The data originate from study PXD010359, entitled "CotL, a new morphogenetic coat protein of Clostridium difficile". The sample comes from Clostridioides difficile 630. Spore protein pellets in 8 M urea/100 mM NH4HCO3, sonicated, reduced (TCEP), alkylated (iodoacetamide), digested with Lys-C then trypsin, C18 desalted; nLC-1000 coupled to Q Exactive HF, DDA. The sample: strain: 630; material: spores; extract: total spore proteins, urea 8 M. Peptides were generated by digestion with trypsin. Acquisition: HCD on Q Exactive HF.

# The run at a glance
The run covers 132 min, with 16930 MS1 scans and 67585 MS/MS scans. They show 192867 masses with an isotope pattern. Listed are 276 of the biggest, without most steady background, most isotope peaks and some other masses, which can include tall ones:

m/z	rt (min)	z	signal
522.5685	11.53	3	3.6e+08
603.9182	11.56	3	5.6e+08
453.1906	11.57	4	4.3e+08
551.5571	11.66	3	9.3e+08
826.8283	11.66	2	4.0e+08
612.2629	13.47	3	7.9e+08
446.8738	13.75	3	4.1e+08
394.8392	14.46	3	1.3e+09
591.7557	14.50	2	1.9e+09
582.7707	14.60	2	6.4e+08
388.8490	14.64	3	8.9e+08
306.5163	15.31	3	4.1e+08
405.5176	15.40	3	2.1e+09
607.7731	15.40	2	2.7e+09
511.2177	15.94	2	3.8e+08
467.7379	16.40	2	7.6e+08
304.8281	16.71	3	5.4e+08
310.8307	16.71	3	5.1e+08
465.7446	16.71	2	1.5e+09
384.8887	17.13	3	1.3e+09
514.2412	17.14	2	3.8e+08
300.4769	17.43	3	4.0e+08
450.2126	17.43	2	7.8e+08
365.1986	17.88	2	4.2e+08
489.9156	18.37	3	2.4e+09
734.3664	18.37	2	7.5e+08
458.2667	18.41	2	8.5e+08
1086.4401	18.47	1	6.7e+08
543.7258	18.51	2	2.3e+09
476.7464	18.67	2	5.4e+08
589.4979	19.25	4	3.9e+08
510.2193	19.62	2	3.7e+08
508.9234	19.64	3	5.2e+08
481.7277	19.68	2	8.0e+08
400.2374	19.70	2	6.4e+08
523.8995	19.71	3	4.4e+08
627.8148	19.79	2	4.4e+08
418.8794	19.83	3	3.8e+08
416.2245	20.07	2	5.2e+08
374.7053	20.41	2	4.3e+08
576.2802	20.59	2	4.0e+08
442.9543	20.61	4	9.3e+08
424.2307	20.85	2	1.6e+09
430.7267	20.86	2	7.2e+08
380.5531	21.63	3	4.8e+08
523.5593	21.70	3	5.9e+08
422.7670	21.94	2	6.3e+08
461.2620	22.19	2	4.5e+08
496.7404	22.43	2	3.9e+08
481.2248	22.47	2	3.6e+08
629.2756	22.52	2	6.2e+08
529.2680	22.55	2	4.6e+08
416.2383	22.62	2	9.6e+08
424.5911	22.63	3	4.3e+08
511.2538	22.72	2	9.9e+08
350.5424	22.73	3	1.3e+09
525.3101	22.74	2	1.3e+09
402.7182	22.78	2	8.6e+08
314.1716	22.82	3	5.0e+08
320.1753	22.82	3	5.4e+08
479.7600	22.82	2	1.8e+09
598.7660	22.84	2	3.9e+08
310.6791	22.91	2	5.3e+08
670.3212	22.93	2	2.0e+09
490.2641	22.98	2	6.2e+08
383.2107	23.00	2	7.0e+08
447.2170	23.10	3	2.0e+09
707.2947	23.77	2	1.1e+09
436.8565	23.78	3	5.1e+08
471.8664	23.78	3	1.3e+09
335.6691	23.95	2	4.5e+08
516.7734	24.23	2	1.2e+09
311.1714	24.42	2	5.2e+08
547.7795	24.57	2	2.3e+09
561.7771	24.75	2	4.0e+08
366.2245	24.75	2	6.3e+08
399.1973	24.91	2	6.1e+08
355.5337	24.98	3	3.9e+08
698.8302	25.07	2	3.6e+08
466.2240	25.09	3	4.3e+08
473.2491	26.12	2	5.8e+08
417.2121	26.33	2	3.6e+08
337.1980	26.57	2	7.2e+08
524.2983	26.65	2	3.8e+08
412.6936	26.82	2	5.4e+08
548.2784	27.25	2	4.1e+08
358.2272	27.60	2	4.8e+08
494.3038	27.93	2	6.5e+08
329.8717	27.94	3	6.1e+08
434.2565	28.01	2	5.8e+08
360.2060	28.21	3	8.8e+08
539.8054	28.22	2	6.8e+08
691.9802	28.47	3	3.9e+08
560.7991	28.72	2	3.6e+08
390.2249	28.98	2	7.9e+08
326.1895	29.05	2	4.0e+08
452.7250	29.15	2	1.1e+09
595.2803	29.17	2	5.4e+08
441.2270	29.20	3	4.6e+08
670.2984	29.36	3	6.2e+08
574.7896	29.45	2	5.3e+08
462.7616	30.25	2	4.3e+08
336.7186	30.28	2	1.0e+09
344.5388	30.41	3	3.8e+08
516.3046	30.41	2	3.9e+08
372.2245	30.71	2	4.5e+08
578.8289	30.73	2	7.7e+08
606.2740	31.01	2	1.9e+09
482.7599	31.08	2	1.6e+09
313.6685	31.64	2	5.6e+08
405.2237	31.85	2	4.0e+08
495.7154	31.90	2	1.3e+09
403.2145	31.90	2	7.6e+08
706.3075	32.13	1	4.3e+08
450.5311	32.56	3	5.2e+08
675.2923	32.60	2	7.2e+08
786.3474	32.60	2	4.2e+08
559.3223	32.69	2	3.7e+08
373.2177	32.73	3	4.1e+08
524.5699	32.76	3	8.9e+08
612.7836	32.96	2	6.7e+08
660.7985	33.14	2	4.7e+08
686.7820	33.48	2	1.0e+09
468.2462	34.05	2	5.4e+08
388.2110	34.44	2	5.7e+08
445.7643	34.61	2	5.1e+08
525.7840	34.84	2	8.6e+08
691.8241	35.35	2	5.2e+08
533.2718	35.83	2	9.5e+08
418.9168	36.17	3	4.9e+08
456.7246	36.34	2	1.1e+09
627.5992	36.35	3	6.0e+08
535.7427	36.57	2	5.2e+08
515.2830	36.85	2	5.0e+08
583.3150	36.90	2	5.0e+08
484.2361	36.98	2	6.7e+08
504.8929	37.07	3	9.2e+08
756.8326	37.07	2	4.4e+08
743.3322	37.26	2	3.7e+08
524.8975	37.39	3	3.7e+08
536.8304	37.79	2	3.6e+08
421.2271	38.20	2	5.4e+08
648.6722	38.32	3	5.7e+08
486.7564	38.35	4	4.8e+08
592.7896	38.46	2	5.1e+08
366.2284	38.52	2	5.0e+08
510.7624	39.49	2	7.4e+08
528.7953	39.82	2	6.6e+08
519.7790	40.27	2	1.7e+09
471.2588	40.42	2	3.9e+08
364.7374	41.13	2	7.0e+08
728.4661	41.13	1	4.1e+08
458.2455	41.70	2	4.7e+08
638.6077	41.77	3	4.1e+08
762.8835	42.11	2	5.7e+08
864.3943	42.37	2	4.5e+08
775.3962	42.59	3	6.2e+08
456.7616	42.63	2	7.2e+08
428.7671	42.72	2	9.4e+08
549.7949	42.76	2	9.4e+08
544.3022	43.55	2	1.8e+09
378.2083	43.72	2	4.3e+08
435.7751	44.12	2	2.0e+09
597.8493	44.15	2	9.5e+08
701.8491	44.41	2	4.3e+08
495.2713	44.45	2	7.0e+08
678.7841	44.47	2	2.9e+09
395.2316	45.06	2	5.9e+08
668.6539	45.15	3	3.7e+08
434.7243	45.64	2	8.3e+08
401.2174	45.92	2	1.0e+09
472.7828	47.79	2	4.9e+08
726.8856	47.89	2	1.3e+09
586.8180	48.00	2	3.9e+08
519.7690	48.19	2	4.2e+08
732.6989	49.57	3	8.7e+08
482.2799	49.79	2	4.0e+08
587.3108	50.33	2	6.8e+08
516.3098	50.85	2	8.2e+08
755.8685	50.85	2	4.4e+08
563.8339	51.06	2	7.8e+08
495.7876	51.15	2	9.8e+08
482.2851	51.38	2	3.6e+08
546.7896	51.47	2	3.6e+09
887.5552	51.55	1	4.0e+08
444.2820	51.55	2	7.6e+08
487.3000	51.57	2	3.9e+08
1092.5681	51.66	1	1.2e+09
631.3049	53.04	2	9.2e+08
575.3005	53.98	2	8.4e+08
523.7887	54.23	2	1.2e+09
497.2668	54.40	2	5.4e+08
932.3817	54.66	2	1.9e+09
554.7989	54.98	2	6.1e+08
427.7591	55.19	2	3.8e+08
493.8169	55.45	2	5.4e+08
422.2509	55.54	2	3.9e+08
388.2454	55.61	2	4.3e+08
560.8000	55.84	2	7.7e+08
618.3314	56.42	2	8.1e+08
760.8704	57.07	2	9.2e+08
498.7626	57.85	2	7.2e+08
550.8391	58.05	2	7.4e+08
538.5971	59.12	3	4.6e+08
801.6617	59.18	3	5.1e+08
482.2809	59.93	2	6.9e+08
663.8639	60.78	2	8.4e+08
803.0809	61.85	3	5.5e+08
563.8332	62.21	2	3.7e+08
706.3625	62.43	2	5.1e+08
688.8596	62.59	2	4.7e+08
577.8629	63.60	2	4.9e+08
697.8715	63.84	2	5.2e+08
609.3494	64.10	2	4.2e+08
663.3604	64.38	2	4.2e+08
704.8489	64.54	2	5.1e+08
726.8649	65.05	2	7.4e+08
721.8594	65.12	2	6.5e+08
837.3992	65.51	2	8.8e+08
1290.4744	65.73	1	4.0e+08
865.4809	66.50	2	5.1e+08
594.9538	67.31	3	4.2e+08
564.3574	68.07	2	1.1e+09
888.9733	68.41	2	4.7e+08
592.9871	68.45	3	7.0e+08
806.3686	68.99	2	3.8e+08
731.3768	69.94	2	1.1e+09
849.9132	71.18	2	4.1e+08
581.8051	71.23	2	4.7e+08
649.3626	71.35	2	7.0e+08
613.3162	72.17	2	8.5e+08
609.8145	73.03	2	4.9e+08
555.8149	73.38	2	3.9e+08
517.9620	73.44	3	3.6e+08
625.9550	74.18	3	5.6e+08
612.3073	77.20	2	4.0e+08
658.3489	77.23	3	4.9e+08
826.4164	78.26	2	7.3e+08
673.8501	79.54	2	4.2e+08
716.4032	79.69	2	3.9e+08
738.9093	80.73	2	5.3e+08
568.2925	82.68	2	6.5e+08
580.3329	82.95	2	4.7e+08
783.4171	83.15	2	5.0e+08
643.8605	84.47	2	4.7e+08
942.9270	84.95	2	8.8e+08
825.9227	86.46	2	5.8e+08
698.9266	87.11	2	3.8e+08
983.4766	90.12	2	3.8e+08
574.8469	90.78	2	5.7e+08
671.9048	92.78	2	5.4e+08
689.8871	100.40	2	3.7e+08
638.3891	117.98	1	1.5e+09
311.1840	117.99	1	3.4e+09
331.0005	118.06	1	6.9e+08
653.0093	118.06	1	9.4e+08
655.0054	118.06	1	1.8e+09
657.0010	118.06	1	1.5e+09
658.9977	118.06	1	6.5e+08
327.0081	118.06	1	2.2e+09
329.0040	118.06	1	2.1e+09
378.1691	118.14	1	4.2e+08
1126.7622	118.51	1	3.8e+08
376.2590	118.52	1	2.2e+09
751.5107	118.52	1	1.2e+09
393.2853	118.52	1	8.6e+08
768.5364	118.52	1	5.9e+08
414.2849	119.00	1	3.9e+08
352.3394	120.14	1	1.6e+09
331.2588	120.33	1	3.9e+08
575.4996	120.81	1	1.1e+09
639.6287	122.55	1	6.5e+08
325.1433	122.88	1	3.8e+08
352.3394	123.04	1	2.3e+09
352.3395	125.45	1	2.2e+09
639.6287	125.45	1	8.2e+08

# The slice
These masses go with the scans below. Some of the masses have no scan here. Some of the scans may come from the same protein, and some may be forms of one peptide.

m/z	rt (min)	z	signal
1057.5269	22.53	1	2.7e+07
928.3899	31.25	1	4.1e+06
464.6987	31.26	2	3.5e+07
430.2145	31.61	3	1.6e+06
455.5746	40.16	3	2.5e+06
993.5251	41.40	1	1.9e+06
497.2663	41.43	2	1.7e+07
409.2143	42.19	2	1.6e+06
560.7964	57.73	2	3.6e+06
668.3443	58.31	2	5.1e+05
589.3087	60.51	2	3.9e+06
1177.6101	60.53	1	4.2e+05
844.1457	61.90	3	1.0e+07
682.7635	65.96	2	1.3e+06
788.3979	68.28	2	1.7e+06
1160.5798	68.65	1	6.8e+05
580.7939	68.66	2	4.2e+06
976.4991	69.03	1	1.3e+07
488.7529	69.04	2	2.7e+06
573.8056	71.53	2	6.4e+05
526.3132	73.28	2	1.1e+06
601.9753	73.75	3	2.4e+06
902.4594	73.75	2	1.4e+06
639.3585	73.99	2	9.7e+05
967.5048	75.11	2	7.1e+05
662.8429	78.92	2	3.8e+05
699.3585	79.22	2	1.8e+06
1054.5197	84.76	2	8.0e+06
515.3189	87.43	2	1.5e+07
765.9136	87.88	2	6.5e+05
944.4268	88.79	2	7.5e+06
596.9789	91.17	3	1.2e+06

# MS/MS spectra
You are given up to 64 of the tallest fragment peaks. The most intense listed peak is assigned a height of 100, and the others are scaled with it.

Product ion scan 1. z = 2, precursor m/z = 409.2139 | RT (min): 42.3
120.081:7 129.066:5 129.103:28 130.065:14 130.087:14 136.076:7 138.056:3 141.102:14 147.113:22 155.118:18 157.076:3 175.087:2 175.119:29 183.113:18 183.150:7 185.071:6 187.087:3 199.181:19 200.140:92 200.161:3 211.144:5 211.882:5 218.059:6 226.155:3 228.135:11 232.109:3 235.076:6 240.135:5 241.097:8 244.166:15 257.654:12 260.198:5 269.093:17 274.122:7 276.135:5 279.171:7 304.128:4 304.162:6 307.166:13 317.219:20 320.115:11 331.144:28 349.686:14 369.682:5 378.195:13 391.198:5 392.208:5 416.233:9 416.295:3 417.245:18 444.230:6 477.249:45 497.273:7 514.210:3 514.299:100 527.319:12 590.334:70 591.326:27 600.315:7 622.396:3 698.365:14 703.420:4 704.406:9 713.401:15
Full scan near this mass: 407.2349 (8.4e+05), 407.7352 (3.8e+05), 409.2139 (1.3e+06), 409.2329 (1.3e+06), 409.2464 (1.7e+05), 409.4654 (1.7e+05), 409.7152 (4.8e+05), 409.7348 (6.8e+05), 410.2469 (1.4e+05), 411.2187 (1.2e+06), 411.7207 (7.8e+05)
Top hit: no confident match

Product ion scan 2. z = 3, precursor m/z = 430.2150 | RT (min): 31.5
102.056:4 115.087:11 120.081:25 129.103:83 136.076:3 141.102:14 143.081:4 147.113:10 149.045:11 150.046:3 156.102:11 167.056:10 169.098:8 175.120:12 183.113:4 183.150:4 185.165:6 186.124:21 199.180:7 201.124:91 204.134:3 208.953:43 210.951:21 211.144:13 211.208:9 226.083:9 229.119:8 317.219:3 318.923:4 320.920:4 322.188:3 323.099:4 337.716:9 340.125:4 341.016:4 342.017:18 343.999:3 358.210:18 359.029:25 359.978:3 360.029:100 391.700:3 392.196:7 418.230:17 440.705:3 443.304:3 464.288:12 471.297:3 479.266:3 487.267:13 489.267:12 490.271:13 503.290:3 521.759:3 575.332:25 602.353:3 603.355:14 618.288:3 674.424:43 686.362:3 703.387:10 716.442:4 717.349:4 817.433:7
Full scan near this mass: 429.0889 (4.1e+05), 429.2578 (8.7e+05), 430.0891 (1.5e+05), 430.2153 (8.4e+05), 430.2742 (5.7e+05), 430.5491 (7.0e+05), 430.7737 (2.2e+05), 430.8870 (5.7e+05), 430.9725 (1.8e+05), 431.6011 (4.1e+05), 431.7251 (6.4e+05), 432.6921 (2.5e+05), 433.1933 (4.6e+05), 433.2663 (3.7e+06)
Top hit: no confident match

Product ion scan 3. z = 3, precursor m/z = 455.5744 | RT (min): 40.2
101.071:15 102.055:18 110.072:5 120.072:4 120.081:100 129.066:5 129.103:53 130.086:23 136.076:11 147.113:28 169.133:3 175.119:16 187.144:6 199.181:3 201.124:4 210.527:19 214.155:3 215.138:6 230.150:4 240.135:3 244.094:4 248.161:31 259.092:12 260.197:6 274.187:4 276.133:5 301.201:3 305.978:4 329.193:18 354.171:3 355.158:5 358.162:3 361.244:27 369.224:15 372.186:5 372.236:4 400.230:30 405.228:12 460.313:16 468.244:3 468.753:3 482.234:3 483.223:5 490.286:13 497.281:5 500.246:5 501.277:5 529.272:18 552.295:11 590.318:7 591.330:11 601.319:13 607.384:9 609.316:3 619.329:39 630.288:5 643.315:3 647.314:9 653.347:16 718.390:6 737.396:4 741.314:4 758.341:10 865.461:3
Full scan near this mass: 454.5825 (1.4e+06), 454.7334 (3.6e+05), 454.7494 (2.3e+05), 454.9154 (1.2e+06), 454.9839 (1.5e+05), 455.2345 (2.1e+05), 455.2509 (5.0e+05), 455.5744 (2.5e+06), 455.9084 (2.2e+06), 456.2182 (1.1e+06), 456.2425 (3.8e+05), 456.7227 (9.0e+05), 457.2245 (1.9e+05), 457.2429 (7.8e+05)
Top hit: NEKQFVEEITK (0.99)
From: Proline--tRNA ligase 2 (proS2, Q18CD7)
Matched peaks:
101.071,imm Q
102.055,imm E
120.081,imm F
129.103,y1-H2O
130.086,y1-NH3
147.113,y1
187.144,int. IT-CO
215.138,int. IT
230.150,y2-H2O
244.094,b2
248.161,y2
259.092,int. EE
276.133,int. QF
354.171,b3-H2O
355.158,b3-NH3
358.162,int. VEE
361.244,y3
372.186,b3
482.234,b4-H2O
483.223,b4-NH3
490.286,y4
500.246,b4
601.319,y5-H2O
619.329,y5
630.288,b5-NH3
647.314,b5
718.390,y6
865.461,y7

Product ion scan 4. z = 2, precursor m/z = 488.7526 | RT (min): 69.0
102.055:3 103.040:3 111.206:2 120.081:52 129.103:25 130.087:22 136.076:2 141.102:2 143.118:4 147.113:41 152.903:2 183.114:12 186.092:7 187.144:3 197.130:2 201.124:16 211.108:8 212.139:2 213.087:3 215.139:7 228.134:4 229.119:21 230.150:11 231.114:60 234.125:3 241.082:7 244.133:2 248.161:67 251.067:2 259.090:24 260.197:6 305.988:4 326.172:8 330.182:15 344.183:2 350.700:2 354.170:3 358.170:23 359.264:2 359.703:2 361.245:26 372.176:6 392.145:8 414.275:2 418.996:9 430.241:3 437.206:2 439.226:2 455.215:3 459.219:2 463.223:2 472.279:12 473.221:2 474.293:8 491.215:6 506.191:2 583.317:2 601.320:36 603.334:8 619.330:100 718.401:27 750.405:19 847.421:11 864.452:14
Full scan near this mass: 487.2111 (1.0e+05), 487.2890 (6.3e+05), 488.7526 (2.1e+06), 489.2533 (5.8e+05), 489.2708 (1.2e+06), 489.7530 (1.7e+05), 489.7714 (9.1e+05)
Against scan 3, the neutral mass is about 388.21 Da lighter. The peaks in common include that scan's y1, y2, y3, y5 and y6.
Top hit: [-17.0265]-QFVEEITK (0.98)
From: Proline--tRNA ligase 2 (proS2, Q18CD7)
Matched peaks:
102.055,imm E
120.081,imm F
129.103,y1-H2O
130.087,y1-NH3
147.113,y1
187.144,int. IT-CO
197.130,int. IT-H2O
201.124,int. VE-CO
211.108,int. VE-H2O
215.139,int. IT
229.119,int. VE
230.150,y2-H2O
231.114,a2
248.161,y2
326.172,int. EIT-H2O
330.182,a3
344.183,int. EIT
350.700,y6-H2O 2+
359.703,y6 2+
361.245,y3
372.176,int. EEI
472.279,y4-H2O
473.221,int. EEIT
601.320,y5-H2O
619.330,y5
718.401,y6
Probable second peptide in the scan: LNFEDVIK, charge 2, m/z 489.27; its peaks: b2 228.134, y2 260.197, y3 359.264, y4 474.293, y5 603.334, y6 750.405, y7 864.452

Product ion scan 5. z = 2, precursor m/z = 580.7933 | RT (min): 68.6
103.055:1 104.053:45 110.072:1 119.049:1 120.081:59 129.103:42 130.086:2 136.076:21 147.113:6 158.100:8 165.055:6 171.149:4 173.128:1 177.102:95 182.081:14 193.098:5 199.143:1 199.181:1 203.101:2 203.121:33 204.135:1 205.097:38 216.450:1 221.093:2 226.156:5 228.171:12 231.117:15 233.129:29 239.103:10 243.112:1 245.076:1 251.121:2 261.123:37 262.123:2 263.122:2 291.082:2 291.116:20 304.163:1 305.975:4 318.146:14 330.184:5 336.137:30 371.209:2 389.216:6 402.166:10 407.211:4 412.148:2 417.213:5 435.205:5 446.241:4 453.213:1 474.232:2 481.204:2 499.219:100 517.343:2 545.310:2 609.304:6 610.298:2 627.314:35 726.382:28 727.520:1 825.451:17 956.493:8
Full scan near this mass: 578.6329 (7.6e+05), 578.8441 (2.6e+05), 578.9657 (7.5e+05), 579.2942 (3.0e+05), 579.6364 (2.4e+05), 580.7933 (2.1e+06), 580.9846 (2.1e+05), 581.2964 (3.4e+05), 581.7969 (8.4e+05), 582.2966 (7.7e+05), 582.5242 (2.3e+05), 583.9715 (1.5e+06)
Top hit: GFMVVKPYGY (0.99)
From: Proline--tRNA ligase 2 (proS2, Q18CD7)
Matched peaks:
104.053,imm M
120.081,imm F
136.076,imm Y
171.149,int. VV-CO
177.102,a2
182.081,y1
199.143,int. VV
203.121,int. MV-CO
205.097,b2
221.093,y2-H2O
226.156,int. KP
228.171,int. VK
231.117,int. MV
233.129,int. PY-CO
239.103,y2
261.123,int. PY
318.146,int. PYG
330.184,int. MVV
336.137,b3
371.209,b7-H2O 2+
389.216,int. KPY
402.166,y3
407.211,a4
435.205,b4
446.241,int. KPYG
499.219,y4
627.314,y5
726.382,y6
825.451,y7
956.493,y8

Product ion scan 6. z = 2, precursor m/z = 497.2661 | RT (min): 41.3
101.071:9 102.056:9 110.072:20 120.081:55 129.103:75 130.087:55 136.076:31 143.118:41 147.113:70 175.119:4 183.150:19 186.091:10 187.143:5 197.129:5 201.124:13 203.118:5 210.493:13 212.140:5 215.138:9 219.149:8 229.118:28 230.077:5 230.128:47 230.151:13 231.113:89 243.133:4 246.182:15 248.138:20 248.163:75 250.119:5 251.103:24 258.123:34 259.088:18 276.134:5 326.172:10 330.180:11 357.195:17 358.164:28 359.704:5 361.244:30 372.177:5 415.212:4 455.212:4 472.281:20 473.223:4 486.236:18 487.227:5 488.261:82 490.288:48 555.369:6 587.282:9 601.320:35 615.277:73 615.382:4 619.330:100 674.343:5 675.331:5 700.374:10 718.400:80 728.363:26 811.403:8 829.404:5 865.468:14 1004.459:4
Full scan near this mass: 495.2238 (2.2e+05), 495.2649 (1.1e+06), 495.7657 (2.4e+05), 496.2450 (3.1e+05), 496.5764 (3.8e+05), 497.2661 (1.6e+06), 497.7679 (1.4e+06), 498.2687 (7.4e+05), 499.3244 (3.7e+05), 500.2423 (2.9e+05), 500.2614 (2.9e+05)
Relative to scan 4, this peptide measures about 17.03 Da heavier. Recurring here: scan 4's y1, y2, y3, y5, y6 and y6 2+.
Top hit: QFVEEITK (0.99)
From: Proline--tRNA ligase 2 (proS2, Q18CD7)
Matched peaks:
101.071,a1
102.056,imm E
120.081,imm F
129.103,y1-H2O
130.087,y1-NH3
147.113,y1
187.143,int. IT-CO
197.129,int. IT-H2O
201.124,int. VE-CO
215.138,int. IT
229.118,int. VE
230.151,y2-H2O
243.133,int. EI
248.138,a2
248.163,y2
258.123,b2-H2O
276.134,b2
357.195,b3-H2O
358.164,int. VEE
359.704,y6 2+
361.244,y3
372.177,int. EEI
472.281,y4-H2O
473.223,int. EEIT
486.236,b4-H2O
488.261,precursor-H2O 2+
490.288,y4
601.320,y5-H2O
615.277,b5-H2O
619.330,y5
718.400,y6
728.363,b6-H2O
829.404,b7-H2O
865.468,y7

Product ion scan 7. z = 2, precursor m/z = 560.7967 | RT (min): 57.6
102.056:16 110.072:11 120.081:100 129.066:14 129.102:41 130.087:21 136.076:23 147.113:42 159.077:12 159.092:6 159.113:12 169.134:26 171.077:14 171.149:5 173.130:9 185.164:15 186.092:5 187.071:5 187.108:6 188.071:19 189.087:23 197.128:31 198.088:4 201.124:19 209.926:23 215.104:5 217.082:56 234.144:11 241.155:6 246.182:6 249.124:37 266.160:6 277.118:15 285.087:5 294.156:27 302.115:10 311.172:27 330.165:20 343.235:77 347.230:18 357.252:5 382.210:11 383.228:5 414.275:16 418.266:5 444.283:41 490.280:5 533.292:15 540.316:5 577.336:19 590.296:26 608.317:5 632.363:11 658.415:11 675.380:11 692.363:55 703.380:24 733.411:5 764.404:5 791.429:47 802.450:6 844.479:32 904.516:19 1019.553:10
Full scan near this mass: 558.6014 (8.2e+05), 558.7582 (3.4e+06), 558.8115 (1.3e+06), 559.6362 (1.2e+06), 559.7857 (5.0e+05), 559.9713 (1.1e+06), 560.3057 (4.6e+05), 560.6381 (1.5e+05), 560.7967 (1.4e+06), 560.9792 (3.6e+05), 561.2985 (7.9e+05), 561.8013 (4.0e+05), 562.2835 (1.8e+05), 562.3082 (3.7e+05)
Top hit: TDLVDYAPVK (0.99)
From: Proline--tRNA ligase 2 (proS2, Q18CD7)
Matched peaks:
129.102,y1-H2O
130.087,y1-NH3
136.076,imm Y
147.113,y1
189.087,a2
217.082,b2
246.182,y2
330.165,b3
343.235,y3
414.275,y4
577.336,y5
692.363,y6
791.429,y7
904.516,y8
1019.553,y9

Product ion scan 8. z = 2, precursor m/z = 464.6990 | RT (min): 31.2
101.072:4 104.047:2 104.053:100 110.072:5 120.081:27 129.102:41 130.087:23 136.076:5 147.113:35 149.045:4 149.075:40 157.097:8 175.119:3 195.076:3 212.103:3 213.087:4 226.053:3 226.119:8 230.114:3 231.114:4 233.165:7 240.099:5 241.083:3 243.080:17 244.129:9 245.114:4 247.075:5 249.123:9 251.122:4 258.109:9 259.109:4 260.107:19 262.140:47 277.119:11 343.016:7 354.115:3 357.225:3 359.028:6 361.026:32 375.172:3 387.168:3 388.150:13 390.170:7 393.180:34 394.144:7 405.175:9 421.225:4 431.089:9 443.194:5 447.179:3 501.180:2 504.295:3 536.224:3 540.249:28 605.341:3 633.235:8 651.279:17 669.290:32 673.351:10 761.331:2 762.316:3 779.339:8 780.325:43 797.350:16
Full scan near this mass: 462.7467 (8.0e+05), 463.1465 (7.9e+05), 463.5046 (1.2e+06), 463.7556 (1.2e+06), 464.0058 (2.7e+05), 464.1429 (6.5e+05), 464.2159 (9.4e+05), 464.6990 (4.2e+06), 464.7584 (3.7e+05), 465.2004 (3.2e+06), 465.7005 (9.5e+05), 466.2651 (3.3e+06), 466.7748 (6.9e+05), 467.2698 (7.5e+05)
Top hit: MQEFMDK (0.99)
From: Proline--tRNA ligase 2 (proS2, Q18CD7)
Matched peaks:
101.072,imm Q
104.053,imm M
120.081,imm F
129.102,y1-H2O
130.087,y1-NH3
147.113,y1
230.114,int. QE-CO
240.099,int. QE-H2O
243.080,b2-NH3
244.129,y2-H2O
245.114,y2-NH3
247.075,int. MD
249.123,int. EF-CO
258.109,int. QE
259.109,int. EF-H2O
260.107,b2
262.140,y2
277.119,int. EF
375.172,y3-H2O
387.168,int. QEF-H2O
390.170,y6-H2O 2+
393.180,y3
394.144,int. FMD
405.175,int. QEF
536.224,b4
540.249,y4
651.279,y5-H2O
669.290,y5
779.339,y6-H2O
780.325,y6-NH3
797.350,y6

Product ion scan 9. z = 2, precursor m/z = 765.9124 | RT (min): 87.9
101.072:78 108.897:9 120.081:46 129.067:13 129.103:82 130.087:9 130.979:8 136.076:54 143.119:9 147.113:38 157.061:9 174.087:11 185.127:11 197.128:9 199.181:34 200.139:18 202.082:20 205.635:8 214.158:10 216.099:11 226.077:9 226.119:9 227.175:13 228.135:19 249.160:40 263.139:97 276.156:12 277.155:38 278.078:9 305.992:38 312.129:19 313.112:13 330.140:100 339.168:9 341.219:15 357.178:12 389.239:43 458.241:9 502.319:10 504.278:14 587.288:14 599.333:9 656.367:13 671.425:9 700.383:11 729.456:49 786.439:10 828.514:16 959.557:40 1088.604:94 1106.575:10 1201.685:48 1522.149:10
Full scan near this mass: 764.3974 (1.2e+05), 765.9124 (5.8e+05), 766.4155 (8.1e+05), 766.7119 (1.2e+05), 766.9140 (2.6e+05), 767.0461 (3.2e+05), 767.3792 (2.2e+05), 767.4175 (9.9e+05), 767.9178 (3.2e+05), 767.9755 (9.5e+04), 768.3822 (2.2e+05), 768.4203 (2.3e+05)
Top hit: NSQIEMVNLILEK (0.99)
From: Transcriptional regulator, TetR family (CD630_26150, Q182V0)
Matched peaks:
101.072,imm Q
129.103,y1-H2O
130.087,y1-NH3
147.113,y1
174.087,a2
199.181,int. LI-CO
200.139,int. NL-CO
202.082,b2
216.099,int. SQ
227.175,int. LI
228.135,int. NL
276.156,y2
312.129,b3-H2O
313.112,b3-NH3
330.140,b3
341.219,int. NLI
389.239,y3
458.241,int. MVNL
502.319,y4
656.367,y11-H2O 2+
700.383,y12-NH3 2+
729.456,y6
828.514,y7
959.557,y8
1088.604,y9
1201.685,y10

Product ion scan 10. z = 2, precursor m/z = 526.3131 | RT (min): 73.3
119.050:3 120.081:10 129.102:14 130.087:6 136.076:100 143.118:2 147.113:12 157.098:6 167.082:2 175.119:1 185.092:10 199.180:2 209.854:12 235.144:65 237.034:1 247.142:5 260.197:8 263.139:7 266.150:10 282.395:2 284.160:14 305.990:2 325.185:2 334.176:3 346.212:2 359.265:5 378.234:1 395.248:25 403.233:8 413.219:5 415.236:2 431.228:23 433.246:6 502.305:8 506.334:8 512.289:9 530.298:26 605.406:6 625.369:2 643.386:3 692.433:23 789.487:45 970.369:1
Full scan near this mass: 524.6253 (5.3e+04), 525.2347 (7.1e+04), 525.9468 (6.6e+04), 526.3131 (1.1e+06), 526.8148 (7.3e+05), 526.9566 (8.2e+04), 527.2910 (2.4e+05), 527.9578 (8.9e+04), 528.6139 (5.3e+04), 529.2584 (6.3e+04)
Top hit: VYPSVFVIK (0.99)
From: Veg protein (CD630_35680, Q181H0)
Matched peaks:
120.081,imm F
129.102,y1-H2O
130.087,y1-NH3
136.076,imm Y
147.113,y1
157.098,int. PS-CO
167.082,int. PS-H2O
185.092,int. PS
235.144,a2
247.142,int. VF
260.197,y2
263.139,b2
266.150,int. PSV-H2O
284.160,int. PSV
334.176,int. SVF
346.212,int. VFV
359.265,y3
395.248,y7 2+
431.228,int. PSVF
433.246,int. SVFV
506.334,y4
530.298,int. PSVFV
605.406,y5
692.433,y6
789.487,y7

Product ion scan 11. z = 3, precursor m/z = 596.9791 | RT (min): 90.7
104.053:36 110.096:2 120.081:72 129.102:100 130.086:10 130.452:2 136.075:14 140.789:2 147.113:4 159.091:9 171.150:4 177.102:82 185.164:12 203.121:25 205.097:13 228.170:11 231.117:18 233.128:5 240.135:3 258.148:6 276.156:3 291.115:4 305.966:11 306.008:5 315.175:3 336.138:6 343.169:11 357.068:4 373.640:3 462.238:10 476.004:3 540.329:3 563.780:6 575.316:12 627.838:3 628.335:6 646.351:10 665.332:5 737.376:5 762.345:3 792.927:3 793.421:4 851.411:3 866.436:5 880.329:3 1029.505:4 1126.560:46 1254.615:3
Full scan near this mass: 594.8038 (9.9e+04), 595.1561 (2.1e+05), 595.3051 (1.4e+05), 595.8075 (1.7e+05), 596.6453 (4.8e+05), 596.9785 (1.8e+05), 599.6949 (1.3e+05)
Top hit: GFMVVKPYGYALWEK via the M+1 peak (0.99)
From: Proline--tRNA ligase 2 (proS2, Q18CD7)
Matched peaks:
104.053,imm M
120.081,imm F
129.102,y1-H2O
130.086,y1-NH3
136.075,imm Y
147.113,y1
159.091,imm W
177.102,a2
203.121,int. MV-CO
205.097,b2
228.170,int. VK
231.117,int. MV
258.148,y2-H2O
276.156,y2
315.175,y5-NH3 2+
336.138,b3
462.238,y3
563.780,y9 2+
575.316,y4
627.838,y10 2+
628.335,y5-H2O
646.351,y5
665.332,int. PYGYAL
866.436,y7
1029.505,y8
1126.560,y9

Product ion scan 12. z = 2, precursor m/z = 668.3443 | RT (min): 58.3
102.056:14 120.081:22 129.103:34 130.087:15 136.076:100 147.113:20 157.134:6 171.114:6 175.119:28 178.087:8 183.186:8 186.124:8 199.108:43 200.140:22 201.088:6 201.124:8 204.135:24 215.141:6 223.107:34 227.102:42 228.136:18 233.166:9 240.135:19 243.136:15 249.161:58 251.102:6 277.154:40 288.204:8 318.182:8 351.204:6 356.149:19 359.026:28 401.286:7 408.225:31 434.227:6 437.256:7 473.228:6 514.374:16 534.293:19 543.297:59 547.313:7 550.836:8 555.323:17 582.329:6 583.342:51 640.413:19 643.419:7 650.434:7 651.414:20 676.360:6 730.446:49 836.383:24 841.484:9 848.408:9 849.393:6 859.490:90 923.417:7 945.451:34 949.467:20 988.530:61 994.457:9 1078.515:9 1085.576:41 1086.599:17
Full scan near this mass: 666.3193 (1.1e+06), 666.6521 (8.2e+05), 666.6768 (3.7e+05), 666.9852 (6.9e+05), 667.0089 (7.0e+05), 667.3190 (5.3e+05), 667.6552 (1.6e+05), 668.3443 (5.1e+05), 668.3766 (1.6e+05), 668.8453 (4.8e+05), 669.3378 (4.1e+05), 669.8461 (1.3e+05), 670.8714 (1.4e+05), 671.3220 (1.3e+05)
Top hit: YSPEESELIIR (0.50); alternatively YSPEESEIIIR (0.50)
The I/L forms fit the peaks equally well.
From: histidine kinase (CD630_21130, Q185Q2)
Matched peaks (first sequence):
102.056,imm E
136.076,imm Y
175.119,y1
223.107,a2
251.102,b2
288.204,y2
356.149,int. PEE
401.286,y3
514.374,y4
534.293,y9-H2O 2+
543.297,y9 2+
643.419,y5
730.446,y6
841.484,y7-H2O
859.490,y7
988.530,y8
1085.576,y9

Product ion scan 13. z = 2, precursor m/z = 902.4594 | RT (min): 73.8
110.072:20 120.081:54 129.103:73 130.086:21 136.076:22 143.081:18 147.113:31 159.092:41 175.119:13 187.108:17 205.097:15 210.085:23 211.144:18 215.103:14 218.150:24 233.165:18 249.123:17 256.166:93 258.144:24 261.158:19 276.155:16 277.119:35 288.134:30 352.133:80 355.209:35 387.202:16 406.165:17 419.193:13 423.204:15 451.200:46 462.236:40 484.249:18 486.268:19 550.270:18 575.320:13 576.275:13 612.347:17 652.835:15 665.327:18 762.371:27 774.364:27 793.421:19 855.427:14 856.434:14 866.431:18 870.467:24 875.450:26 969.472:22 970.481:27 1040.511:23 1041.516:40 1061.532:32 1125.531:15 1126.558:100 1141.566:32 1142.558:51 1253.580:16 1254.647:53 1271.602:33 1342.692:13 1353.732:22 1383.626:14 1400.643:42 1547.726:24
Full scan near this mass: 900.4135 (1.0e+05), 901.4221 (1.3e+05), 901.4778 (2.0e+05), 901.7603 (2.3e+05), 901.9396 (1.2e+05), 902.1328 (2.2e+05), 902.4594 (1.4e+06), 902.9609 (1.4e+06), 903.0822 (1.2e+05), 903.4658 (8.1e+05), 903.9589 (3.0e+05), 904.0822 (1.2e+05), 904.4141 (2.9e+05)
Top hit: GFM[+15.9949]VVKPYGYALWEK (0.99)
From: Proline--tRNA ligase 2 (proS2, Q18CD7)
Matched peaks:
120.081,imm F
129.103,y1-H2O
130.086,y1-NH3
136.076,imm Y
147.113,y1
159.092,imm W
205.097,b2
258.144,y2-H2O
276.155,y2
288.134,b3-CH4SO
352.133,b3
387.202,b4-CH4SO
423.204,a4
451.200,b4
462.236,y3
550.270,b5
575.320,y4
665.327,int. PYGYAL
866.431,y7
870.467,precursor-CH4SO 2+
1126.558,y9
1254.647,y10
1342.692,b12
1353.732,y11

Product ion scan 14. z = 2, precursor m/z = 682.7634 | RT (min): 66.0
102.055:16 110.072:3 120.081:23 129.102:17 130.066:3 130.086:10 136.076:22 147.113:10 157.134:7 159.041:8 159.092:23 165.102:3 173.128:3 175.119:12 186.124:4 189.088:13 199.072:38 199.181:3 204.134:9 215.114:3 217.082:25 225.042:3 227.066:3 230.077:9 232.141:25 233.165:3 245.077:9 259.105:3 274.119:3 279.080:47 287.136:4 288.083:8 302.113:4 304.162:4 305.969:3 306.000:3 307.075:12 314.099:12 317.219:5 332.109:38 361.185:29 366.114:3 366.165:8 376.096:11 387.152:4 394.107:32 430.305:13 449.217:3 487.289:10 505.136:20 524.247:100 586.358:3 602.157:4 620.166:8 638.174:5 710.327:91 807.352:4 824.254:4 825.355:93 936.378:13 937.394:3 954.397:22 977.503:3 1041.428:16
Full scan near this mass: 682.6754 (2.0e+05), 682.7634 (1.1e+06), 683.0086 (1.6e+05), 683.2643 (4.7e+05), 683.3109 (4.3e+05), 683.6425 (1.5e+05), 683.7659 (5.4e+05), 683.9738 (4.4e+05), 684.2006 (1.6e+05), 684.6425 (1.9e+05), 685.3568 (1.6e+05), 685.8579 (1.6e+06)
Top hit: unassigned

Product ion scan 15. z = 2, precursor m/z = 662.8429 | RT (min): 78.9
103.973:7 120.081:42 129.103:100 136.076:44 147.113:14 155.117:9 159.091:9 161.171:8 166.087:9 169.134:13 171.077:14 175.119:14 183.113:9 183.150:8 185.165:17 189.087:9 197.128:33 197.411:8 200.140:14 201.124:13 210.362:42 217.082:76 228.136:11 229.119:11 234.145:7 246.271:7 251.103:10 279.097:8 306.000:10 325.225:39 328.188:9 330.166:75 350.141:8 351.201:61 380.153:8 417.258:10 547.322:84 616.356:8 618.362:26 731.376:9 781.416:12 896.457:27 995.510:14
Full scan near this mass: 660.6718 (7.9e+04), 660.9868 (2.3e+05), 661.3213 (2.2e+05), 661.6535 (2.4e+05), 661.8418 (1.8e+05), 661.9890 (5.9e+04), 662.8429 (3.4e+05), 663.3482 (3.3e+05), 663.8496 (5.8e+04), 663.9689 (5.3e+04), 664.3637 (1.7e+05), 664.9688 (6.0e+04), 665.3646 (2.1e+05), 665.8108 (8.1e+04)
Relative to scan 7, the neutral mass is about 204.09 Da heavier. The peaks in common include that scan's b2 and b3. Moved by the same mass: that scan's y1 to 351.201 (y3 here), y3 to 547.322 (y5 here), y4 to 618.362 (y6 here), y5 to 781.416 (y7 here), y6 to 896.457 (y8 here).
Top hit: TDLVDYAPVKGF (0.99)
From: Proline--tRNA ligase 2 (proS2, Q18CD7)
Matched peaks:
120.081,imm F
136.076,imm Y
166.087,y1
169.134,int. PV-CO
189.087,a2
197.128,int. PV
201.124,int. DL-CO
217.082,b2
229.119,int. DL
251.103,int. DY-CO
279.097,int. DY
325.225,int. PVK
328.188,int. DLV
330.166,b3
351.201,y3
547.322,y5
618.362,y6
781.416,y7
896.457,y8
995.510,y9

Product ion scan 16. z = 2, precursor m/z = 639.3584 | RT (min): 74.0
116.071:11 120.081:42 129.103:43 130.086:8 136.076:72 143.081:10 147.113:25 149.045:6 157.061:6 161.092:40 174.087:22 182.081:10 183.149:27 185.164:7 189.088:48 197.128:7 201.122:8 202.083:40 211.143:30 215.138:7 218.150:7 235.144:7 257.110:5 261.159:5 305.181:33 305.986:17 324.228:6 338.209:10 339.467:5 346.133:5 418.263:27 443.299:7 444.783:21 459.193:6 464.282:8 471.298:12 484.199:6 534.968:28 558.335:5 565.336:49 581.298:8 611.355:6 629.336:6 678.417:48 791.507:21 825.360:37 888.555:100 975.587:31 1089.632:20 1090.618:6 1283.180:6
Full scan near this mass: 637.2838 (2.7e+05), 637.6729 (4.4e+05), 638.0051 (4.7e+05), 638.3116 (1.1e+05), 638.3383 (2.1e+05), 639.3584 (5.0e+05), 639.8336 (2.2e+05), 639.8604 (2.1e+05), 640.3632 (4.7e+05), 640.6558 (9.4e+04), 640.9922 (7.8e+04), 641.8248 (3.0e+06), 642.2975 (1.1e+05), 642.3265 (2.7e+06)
Top hit: TSNSPIIFLSAK (0.99)
From: Stage 0 sporulation protein A homolog (CD630_16710, Q186M7)
Matched peaks:
120.081,imm F
129.103,y1-H2O
130.086,y1-NH3
147.113,y1
161.092,a2
174.087,int. SN-CO
183.149,int. PI-CO
189.088,b2
201.122,y2-NH3
202.083,int. SN
211.143,int. PI
218.150,y2
261.159,int. IF
305.181,y3
324.228,int. PII
418.263,y4
444.783,y8 2+
471.298,int. PIIF
565.336,y5
678.417,y6
791.507,y7
888.555,y8
975.587,y9
1089.632,y10

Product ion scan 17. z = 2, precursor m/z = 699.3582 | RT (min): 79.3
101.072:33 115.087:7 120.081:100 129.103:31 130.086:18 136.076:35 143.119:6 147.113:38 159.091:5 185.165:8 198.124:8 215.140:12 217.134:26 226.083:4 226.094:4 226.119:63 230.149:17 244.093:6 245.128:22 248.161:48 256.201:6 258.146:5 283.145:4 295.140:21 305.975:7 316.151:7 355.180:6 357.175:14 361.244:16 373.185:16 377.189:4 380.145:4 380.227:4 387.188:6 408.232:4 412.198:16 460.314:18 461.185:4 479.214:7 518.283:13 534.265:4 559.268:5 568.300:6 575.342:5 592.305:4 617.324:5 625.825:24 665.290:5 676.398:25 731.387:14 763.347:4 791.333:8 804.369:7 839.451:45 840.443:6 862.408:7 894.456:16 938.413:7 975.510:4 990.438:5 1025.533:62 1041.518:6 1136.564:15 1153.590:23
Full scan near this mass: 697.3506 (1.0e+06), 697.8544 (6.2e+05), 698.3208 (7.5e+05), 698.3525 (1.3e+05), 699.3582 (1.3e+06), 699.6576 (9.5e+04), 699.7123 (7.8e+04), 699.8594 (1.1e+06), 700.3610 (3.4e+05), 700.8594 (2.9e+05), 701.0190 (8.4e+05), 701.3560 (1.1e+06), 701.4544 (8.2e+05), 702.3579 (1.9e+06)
Top hit: FPQWYTDVITK (0.99)
From: Proline--tRNA ligase 2 (proS2, Q18CD7)
Matched peaks:
101.072,imm Q
120.081,imm F
129.103,y1-H2O
130.086,y1-NH3
136.076,imm Y
147.113,y1
159.091,imm W
198.124,int. PQ-CO
215.140,int. IT
217.134,a2
226.119,int. PQ
230.149,y2-H2O
245.128,b2
248.161,y2
316.151,int. TDV
355.180,b3-H2O
361.244,y3
373.185,b3
380.145,int. YTD
412.198,int. PQW
460.314,y4
479.214,int. YTDV
559.268,b4
568.300,y9-H2O 2+
575.342,y5
625.825,y10 2+
791.333,int. PQWYTD
839.451,y7
938.413,b7
1025.533,y8
1136.564,y9-NH3
1153.590,y9

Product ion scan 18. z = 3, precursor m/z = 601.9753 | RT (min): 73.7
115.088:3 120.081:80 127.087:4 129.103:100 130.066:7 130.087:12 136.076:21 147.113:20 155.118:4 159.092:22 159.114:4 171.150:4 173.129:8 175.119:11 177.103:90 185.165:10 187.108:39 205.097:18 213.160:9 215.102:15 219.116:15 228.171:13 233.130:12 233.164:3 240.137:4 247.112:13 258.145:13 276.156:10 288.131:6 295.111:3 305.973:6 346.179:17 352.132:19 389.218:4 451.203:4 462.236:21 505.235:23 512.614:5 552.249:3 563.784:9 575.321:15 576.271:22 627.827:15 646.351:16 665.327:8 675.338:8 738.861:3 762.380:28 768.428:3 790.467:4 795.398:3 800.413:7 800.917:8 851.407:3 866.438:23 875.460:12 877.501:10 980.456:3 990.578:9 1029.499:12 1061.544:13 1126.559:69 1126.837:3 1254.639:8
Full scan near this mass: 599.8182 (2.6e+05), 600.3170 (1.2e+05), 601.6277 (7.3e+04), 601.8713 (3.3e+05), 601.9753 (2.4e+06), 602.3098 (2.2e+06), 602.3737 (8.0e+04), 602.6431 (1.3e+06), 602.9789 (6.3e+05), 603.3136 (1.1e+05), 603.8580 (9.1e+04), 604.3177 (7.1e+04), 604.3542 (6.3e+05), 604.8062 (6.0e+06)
The same neutral mass as scan 13, at another charge and at about the same time. Shared peaks include that scan's b4, y1, y2, y3, y4, y7, y9 and y10.
Top hit: GFM[+15.9949]VVKPYGYALWEK (0.99)
From: Proline--tRNA ligase 2 (proS2, Q18CD7)
Matched peaks:
120.081,imm F
129.103,y1-H2O
130.066,y2-NH3 2+
130.087,y1-NH3
136.076,imm Y
147.113,y1
159.092,imm W
177.103,a2
205.097,b2
219.116,int. M[+15.9949]V-CO
228.171,int. VK
247.112,int. M[+15.9949]V
258.145,y2-H2O
276.156,y2
295.111,int. FM[+15.9949]
346.179,int. M[+15.9949]VV
352.132,b3
389.218,int. KPY
451.203,b4
462.236,y3
563.784,y9 2+
575.321,y4
627.827,y10 2+
646.351,y5
665.327,int. PYGYAL
800.413,y13 2+
800.917,y13 2+ M+1
866.438,y7
1029.499,y8
1126.559,y9
1254.639,y10
Probable second peptide in the scan: DVIGDDKWLSVAGTGDR, charge 3, m/z 601.97; its peaks: y1 175.119, b2 215.102, y5 505.235, y6 576.271, y7 675.338, y9 875.460

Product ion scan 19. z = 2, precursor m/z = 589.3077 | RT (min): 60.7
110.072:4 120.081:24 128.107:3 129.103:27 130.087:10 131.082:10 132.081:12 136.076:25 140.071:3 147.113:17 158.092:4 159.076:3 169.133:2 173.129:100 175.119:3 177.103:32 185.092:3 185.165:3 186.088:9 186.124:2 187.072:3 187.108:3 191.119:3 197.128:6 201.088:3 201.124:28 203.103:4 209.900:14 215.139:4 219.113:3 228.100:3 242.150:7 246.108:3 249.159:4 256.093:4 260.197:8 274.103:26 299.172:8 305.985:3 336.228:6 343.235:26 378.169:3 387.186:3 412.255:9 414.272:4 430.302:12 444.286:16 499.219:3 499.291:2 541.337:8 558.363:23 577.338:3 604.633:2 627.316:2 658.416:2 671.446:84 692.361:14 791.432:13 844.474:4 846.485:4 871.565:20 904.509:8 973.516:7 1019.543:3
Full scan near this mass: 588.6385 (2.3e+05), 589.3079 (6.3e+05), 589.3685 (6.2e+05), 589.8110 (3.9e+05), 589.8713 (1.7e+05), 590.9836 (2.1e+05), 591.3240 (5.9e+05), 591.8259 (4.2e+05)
Compared with scan 7, this peptide measures about 57.02 Da heavier. Recurring here: scan 7's y1, y3, y4, y5, y6, y7, y8 and y9. Shifted by that mass: scan 7's b2 to 274.103, b3 to 387.186.
Top hit: [+57.0215]-TDLVDYAPVK (0.85)
From: Proline--tRNA ligase 2 (proS2, Q18CD7)
Matched peaks:
129.103,y1-H2O
130.087,y1-NH3
131.082,a1
136.076,imm Y
147.113,y1
159.076,b1
246.108,a2
256.093,b2-H2O
274.103,b2
343.235,y3
378.169,int. VDY
387.186,b3
414.272,y4
577.338,y5
692.361,y6
791.432,y7
904.509,y8
1019.543,y9

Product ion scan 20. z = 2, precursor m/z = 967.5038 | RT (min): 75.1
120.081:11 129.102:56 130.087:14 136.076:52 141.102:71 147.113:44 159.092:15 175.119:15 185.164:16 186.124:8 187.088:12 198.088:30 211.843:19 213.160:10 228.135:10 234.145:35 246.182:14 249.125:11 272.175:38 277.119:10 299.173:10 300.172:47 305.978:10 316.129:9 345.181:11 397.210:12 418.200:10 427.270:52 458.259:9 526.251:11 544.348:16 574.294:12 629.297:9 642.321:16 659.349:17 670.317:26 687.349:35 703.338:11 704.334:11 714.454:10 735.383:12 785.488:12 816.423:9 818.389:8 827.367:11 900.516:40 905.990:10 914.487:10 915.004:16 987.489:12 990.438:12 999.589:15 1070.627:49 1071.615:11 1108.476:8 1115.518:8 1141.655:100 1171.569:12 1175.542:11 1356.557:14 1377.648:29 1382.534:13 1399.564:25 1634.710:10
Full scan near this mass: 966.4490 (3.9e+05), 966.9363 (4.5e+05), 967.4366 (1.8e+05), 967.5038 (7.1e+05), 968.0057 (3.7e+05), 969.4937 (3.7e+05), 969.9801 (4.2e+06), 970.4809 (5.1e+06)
Top hit: no confident match

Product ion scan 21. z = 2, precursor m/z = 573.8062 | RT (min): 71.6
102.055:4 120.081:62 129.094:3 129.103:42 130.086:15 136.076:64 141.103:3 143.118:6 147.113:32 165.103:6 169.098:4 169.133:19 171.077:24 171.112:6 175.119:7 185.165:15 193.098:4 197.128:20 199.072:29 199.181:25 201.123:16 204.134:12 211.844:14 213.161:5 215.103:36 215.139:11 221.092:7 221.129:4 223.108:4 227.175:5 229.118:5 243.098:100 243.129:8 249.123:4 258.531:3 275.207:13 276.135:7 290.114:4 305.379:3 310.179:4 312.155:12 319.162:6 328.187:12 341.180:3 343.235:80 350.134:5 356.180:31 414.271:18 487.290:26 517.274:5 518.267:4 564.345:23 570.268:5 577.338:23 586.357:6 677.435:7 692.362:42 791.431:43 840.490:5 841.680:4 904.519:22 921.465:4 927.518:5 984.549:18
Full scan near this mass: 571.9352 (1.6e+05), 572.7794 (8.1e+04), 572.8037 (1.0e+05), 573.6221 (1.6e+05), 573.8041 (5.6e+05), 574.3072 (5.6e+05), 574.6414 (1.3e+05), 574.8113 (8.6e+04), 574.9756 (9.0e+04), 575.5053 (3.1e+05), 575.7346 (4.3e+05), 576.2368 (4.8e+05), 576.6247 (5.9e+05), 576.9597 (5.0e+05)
Against scan 7, the neutral mass is about 26.02 Da heavier. Recurring here: that scan's y1, y3, y4, y5, y6, y7 and y8. Shifted by that mass: scan 7's b2 to 243.098, b3 to 356.180.
Top hit: [+26.0157]-TDLVDYAPVK (0.80)
From: Proline--tRNA ligase 2 (proS2, Q18CD7), if the peptide is right
Matched peaks:
129.103,y1-H2O
130.086,y1-NH3
136.076,imm Y
141.103,int. AP-CO
147.113,y1
169.098,int. AP
169.133,int. PV-CO
185.165,int. LV-CO
197.128,int. PV
201.123,int. DL-CO
213.161,int. LV
215.103,a2
229.118,int. DL
243.098,b2
328.187,a3
343.235,y3
350.134,int. DYA
356.180,b3
414.271,y4
577.338,y5
692.362,y6
791.431,y7
904.519,y8

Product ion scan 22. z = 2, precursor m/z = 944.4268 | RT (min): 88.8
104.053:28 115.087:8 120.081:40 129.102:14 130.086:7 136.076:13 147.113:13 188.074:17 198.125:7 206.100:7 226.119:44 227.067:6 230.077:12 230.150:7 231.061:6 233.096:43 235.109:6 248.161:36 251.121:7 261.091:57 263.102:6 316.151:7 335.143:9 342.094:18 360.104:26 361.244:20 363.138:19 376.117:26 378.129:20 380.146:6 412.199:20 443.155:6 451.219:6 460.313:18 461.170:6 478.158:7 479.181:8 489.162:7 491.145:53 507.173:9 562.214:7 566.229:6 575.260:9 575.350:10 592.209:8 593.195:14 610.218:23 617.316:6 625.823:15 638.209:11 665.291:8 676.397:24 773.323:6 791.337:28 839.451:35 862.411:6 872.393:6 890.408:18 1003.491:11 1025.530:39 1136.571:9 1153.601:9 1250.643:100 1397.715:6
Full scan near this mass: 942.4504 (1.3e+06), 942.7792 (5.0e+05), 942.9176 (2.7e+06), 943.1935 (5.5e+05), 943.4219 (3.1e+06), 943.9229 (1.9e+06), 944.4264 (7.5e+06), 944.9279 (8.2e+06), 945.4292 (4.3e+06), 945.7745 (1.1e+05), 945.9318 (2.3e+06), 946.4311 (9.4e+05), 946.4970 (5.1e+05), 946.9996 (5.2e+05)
Against scan 17, the neutral mass is about 490.14 Da heavier. The peaks in common include that scan's y1, y2, y3, y4, y7, y8 and y10 2+.
Top hit: MEDDFPQWYTDVITK (0.99)
From: Proline--tRNA ligase 2 (proS2, Q18CD7)
Matched peaks:
104.053,imm M
120.081,imm F
129.102,y1-H2O
130.086,y1-NH3
136.076,imm Y
147.113,y1
198.125,int. PQ-CO
226.119,int. PQ
230.150,y2-H2O
231.061,int. DD
233.096,a2
235.109,int. DF-CO
248.161,y2
261.091,b2
263.102,int. DF
316.151,int. TDV
342.094,int. EDD-H2O
360.104,int. EDD
361.244,y3
376.117,b3
378.129,int. DDF
380.146,int. YTD
412.199,int. PQW
460.313,y4
491.145,b4
507.173,int. EDDF
566.229,int. WYTD
575.260,int. PQWY
610.218,a5
617.316,y10-NH3 2+
625.823,y10 2+
638.209,b5
791.337,int. PQWYTD
839.451,y7
1025.530,y8
1136.571,y9-NH3
1250.643,y10
1397.715,y11

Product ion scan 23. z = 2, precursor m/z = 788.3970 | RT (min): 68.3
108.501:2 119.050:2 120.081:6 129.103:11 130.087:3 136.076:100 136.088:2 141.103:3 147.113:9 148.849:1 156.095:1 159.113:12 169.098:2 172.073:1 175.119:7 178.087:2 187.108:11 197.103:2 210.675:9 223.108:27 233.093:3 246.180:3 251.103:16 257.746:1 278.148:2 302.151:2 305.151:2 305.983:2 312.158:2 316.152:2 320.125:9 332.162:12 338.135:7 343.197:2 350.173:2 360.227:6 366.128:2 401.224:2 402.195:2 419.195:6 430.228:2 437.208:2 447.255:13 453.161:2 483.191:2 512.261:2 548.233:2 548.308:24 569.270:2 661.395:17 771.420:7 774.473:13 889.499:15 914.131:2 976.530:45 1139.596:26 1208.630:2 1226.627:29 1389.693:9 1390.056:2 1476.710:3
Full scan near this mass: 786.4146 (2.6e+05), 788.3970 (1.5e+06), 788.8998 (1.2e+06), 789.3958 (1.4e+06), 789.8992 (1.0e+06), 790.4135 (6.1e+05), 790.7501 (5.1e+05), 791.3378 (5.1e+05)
Top hit: VSYSYSDLLTSNVK (0.99)
From: Veg protein (CD630_35680, Q181H0)
Matched peaks:
129.103,y1-H2O
130.087,y1-NH3
136.076,imm Y
147.113,y1
159.113,a2
169.098,b2-H2O
187.108,b2
223.108,int. SY-CO
233.093,int. SY-H2O
246.180,y2
251.103,int. SY
316.152,int. SDL
320.125,int. SYS-H2O
332.162,b3-H2O
338.135,int. SYS
343.197,y3-NH3
350.173,b3
360.227,y3
366.128,int. YSD
419.195,b4-H2O
430.228,y4-NH3
437.208,b4
447.255,y4
453.161,int. SYSD
548.308,y5
661.395,y6
774.473,y7
889.499,y8
976.530,y9
1139.596,y10
1208.630,y11-H2O
1226.627,y11
1389.693,y12
1476.710,y13

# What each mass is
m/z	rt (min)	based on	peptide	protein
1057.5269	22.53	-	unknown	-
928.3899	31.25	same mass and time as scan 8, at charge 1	MQEFMDK	proS2
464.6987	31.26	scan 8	MQEFMDK	proS2
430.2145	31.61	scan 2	unknown	-
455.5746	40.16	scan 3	NEKQFVEEITK	proS2
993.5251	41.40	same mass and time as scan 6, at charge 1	QFVEEITK	proS2
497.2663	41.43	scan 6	QFVEEITK	proS2
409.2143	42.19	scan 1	unknown	-
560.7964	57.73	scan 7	TDLVDYAPVK	proS2
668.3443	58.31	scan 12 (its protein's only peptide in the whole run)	YSPEESELIIR (I or L uncertain)	histidine kinase (Q185Q2) (rests on one peptide)
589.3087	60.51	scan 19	[+57.0215]-TDLVDYAPVK	proS2
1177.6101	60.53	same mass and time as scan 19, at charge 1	[+57.0215]-TDLVDYAPVK	proS2
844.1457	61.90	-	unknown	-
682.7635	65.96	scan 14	unknown	-
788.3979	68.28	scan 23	VSYSYSDLLTSNVK	Veg protein (Q181H0)
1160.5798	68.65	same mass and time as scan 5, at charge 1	GFMVVKPYGY	proS2
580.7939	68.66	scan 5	GFMVVKPYGY	proS2
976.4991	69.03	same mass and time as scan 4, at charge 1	[-17.0265]-QFVEEITK	proS2
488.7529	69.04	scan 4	[-17.0265]-QFVEEITK	proS2
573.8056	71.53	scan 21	[+26.0157]-TDLVDYAPVK (uncertain)	proS2, if the peptide is right
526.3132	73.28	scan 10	VYPSVFVIK	Veg protein (Q181H0)
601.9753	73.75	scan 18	GFM[+15.9949]VVKPYGYALWEK	proS2
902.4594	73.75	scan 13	GFM[+15.9949]VVKPYGYALWEK	proS2
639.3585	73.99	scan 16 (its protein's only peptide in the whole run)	TSNSPIIFLSAK	Stage 0 sporulation protein A homolog (Q186M7) (rests on one peptide)
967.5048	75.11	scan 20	unknown	-
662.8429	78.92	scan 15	TDLVDYAPVKGF	proS2
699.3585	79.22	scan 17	FPQWYTDVITK	proS2
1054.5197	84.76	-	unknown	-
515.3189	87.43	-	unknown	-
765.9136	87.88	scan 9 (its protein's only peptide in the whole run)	NSQIEMVNLILEK	Transcriptional regulator, TetR family (Q182V0) (rests on one peptide)
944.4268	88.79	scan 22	MEDDFPQWYTDVITK	proS2
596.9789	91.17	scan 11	GFMVVKPYGYALWEK via the M+1 peak	proS2

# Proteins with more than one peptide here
- Scans 3, 4, 5, 6, 7, 8, 11, 13, 15, 17, 18, 19 and 22: 9 peptides of Proline--tRNA ligase 2 (proS2, Q18CD7). These scans cover residues 4-61 of its 481 residues. Scan 21 may belong here too.
- Scans 10 and 23: 2 peptides of Veg protein (CD630_35680, Q181H0). These scans cover residues 43-51 and 62-75 of its 88 residues.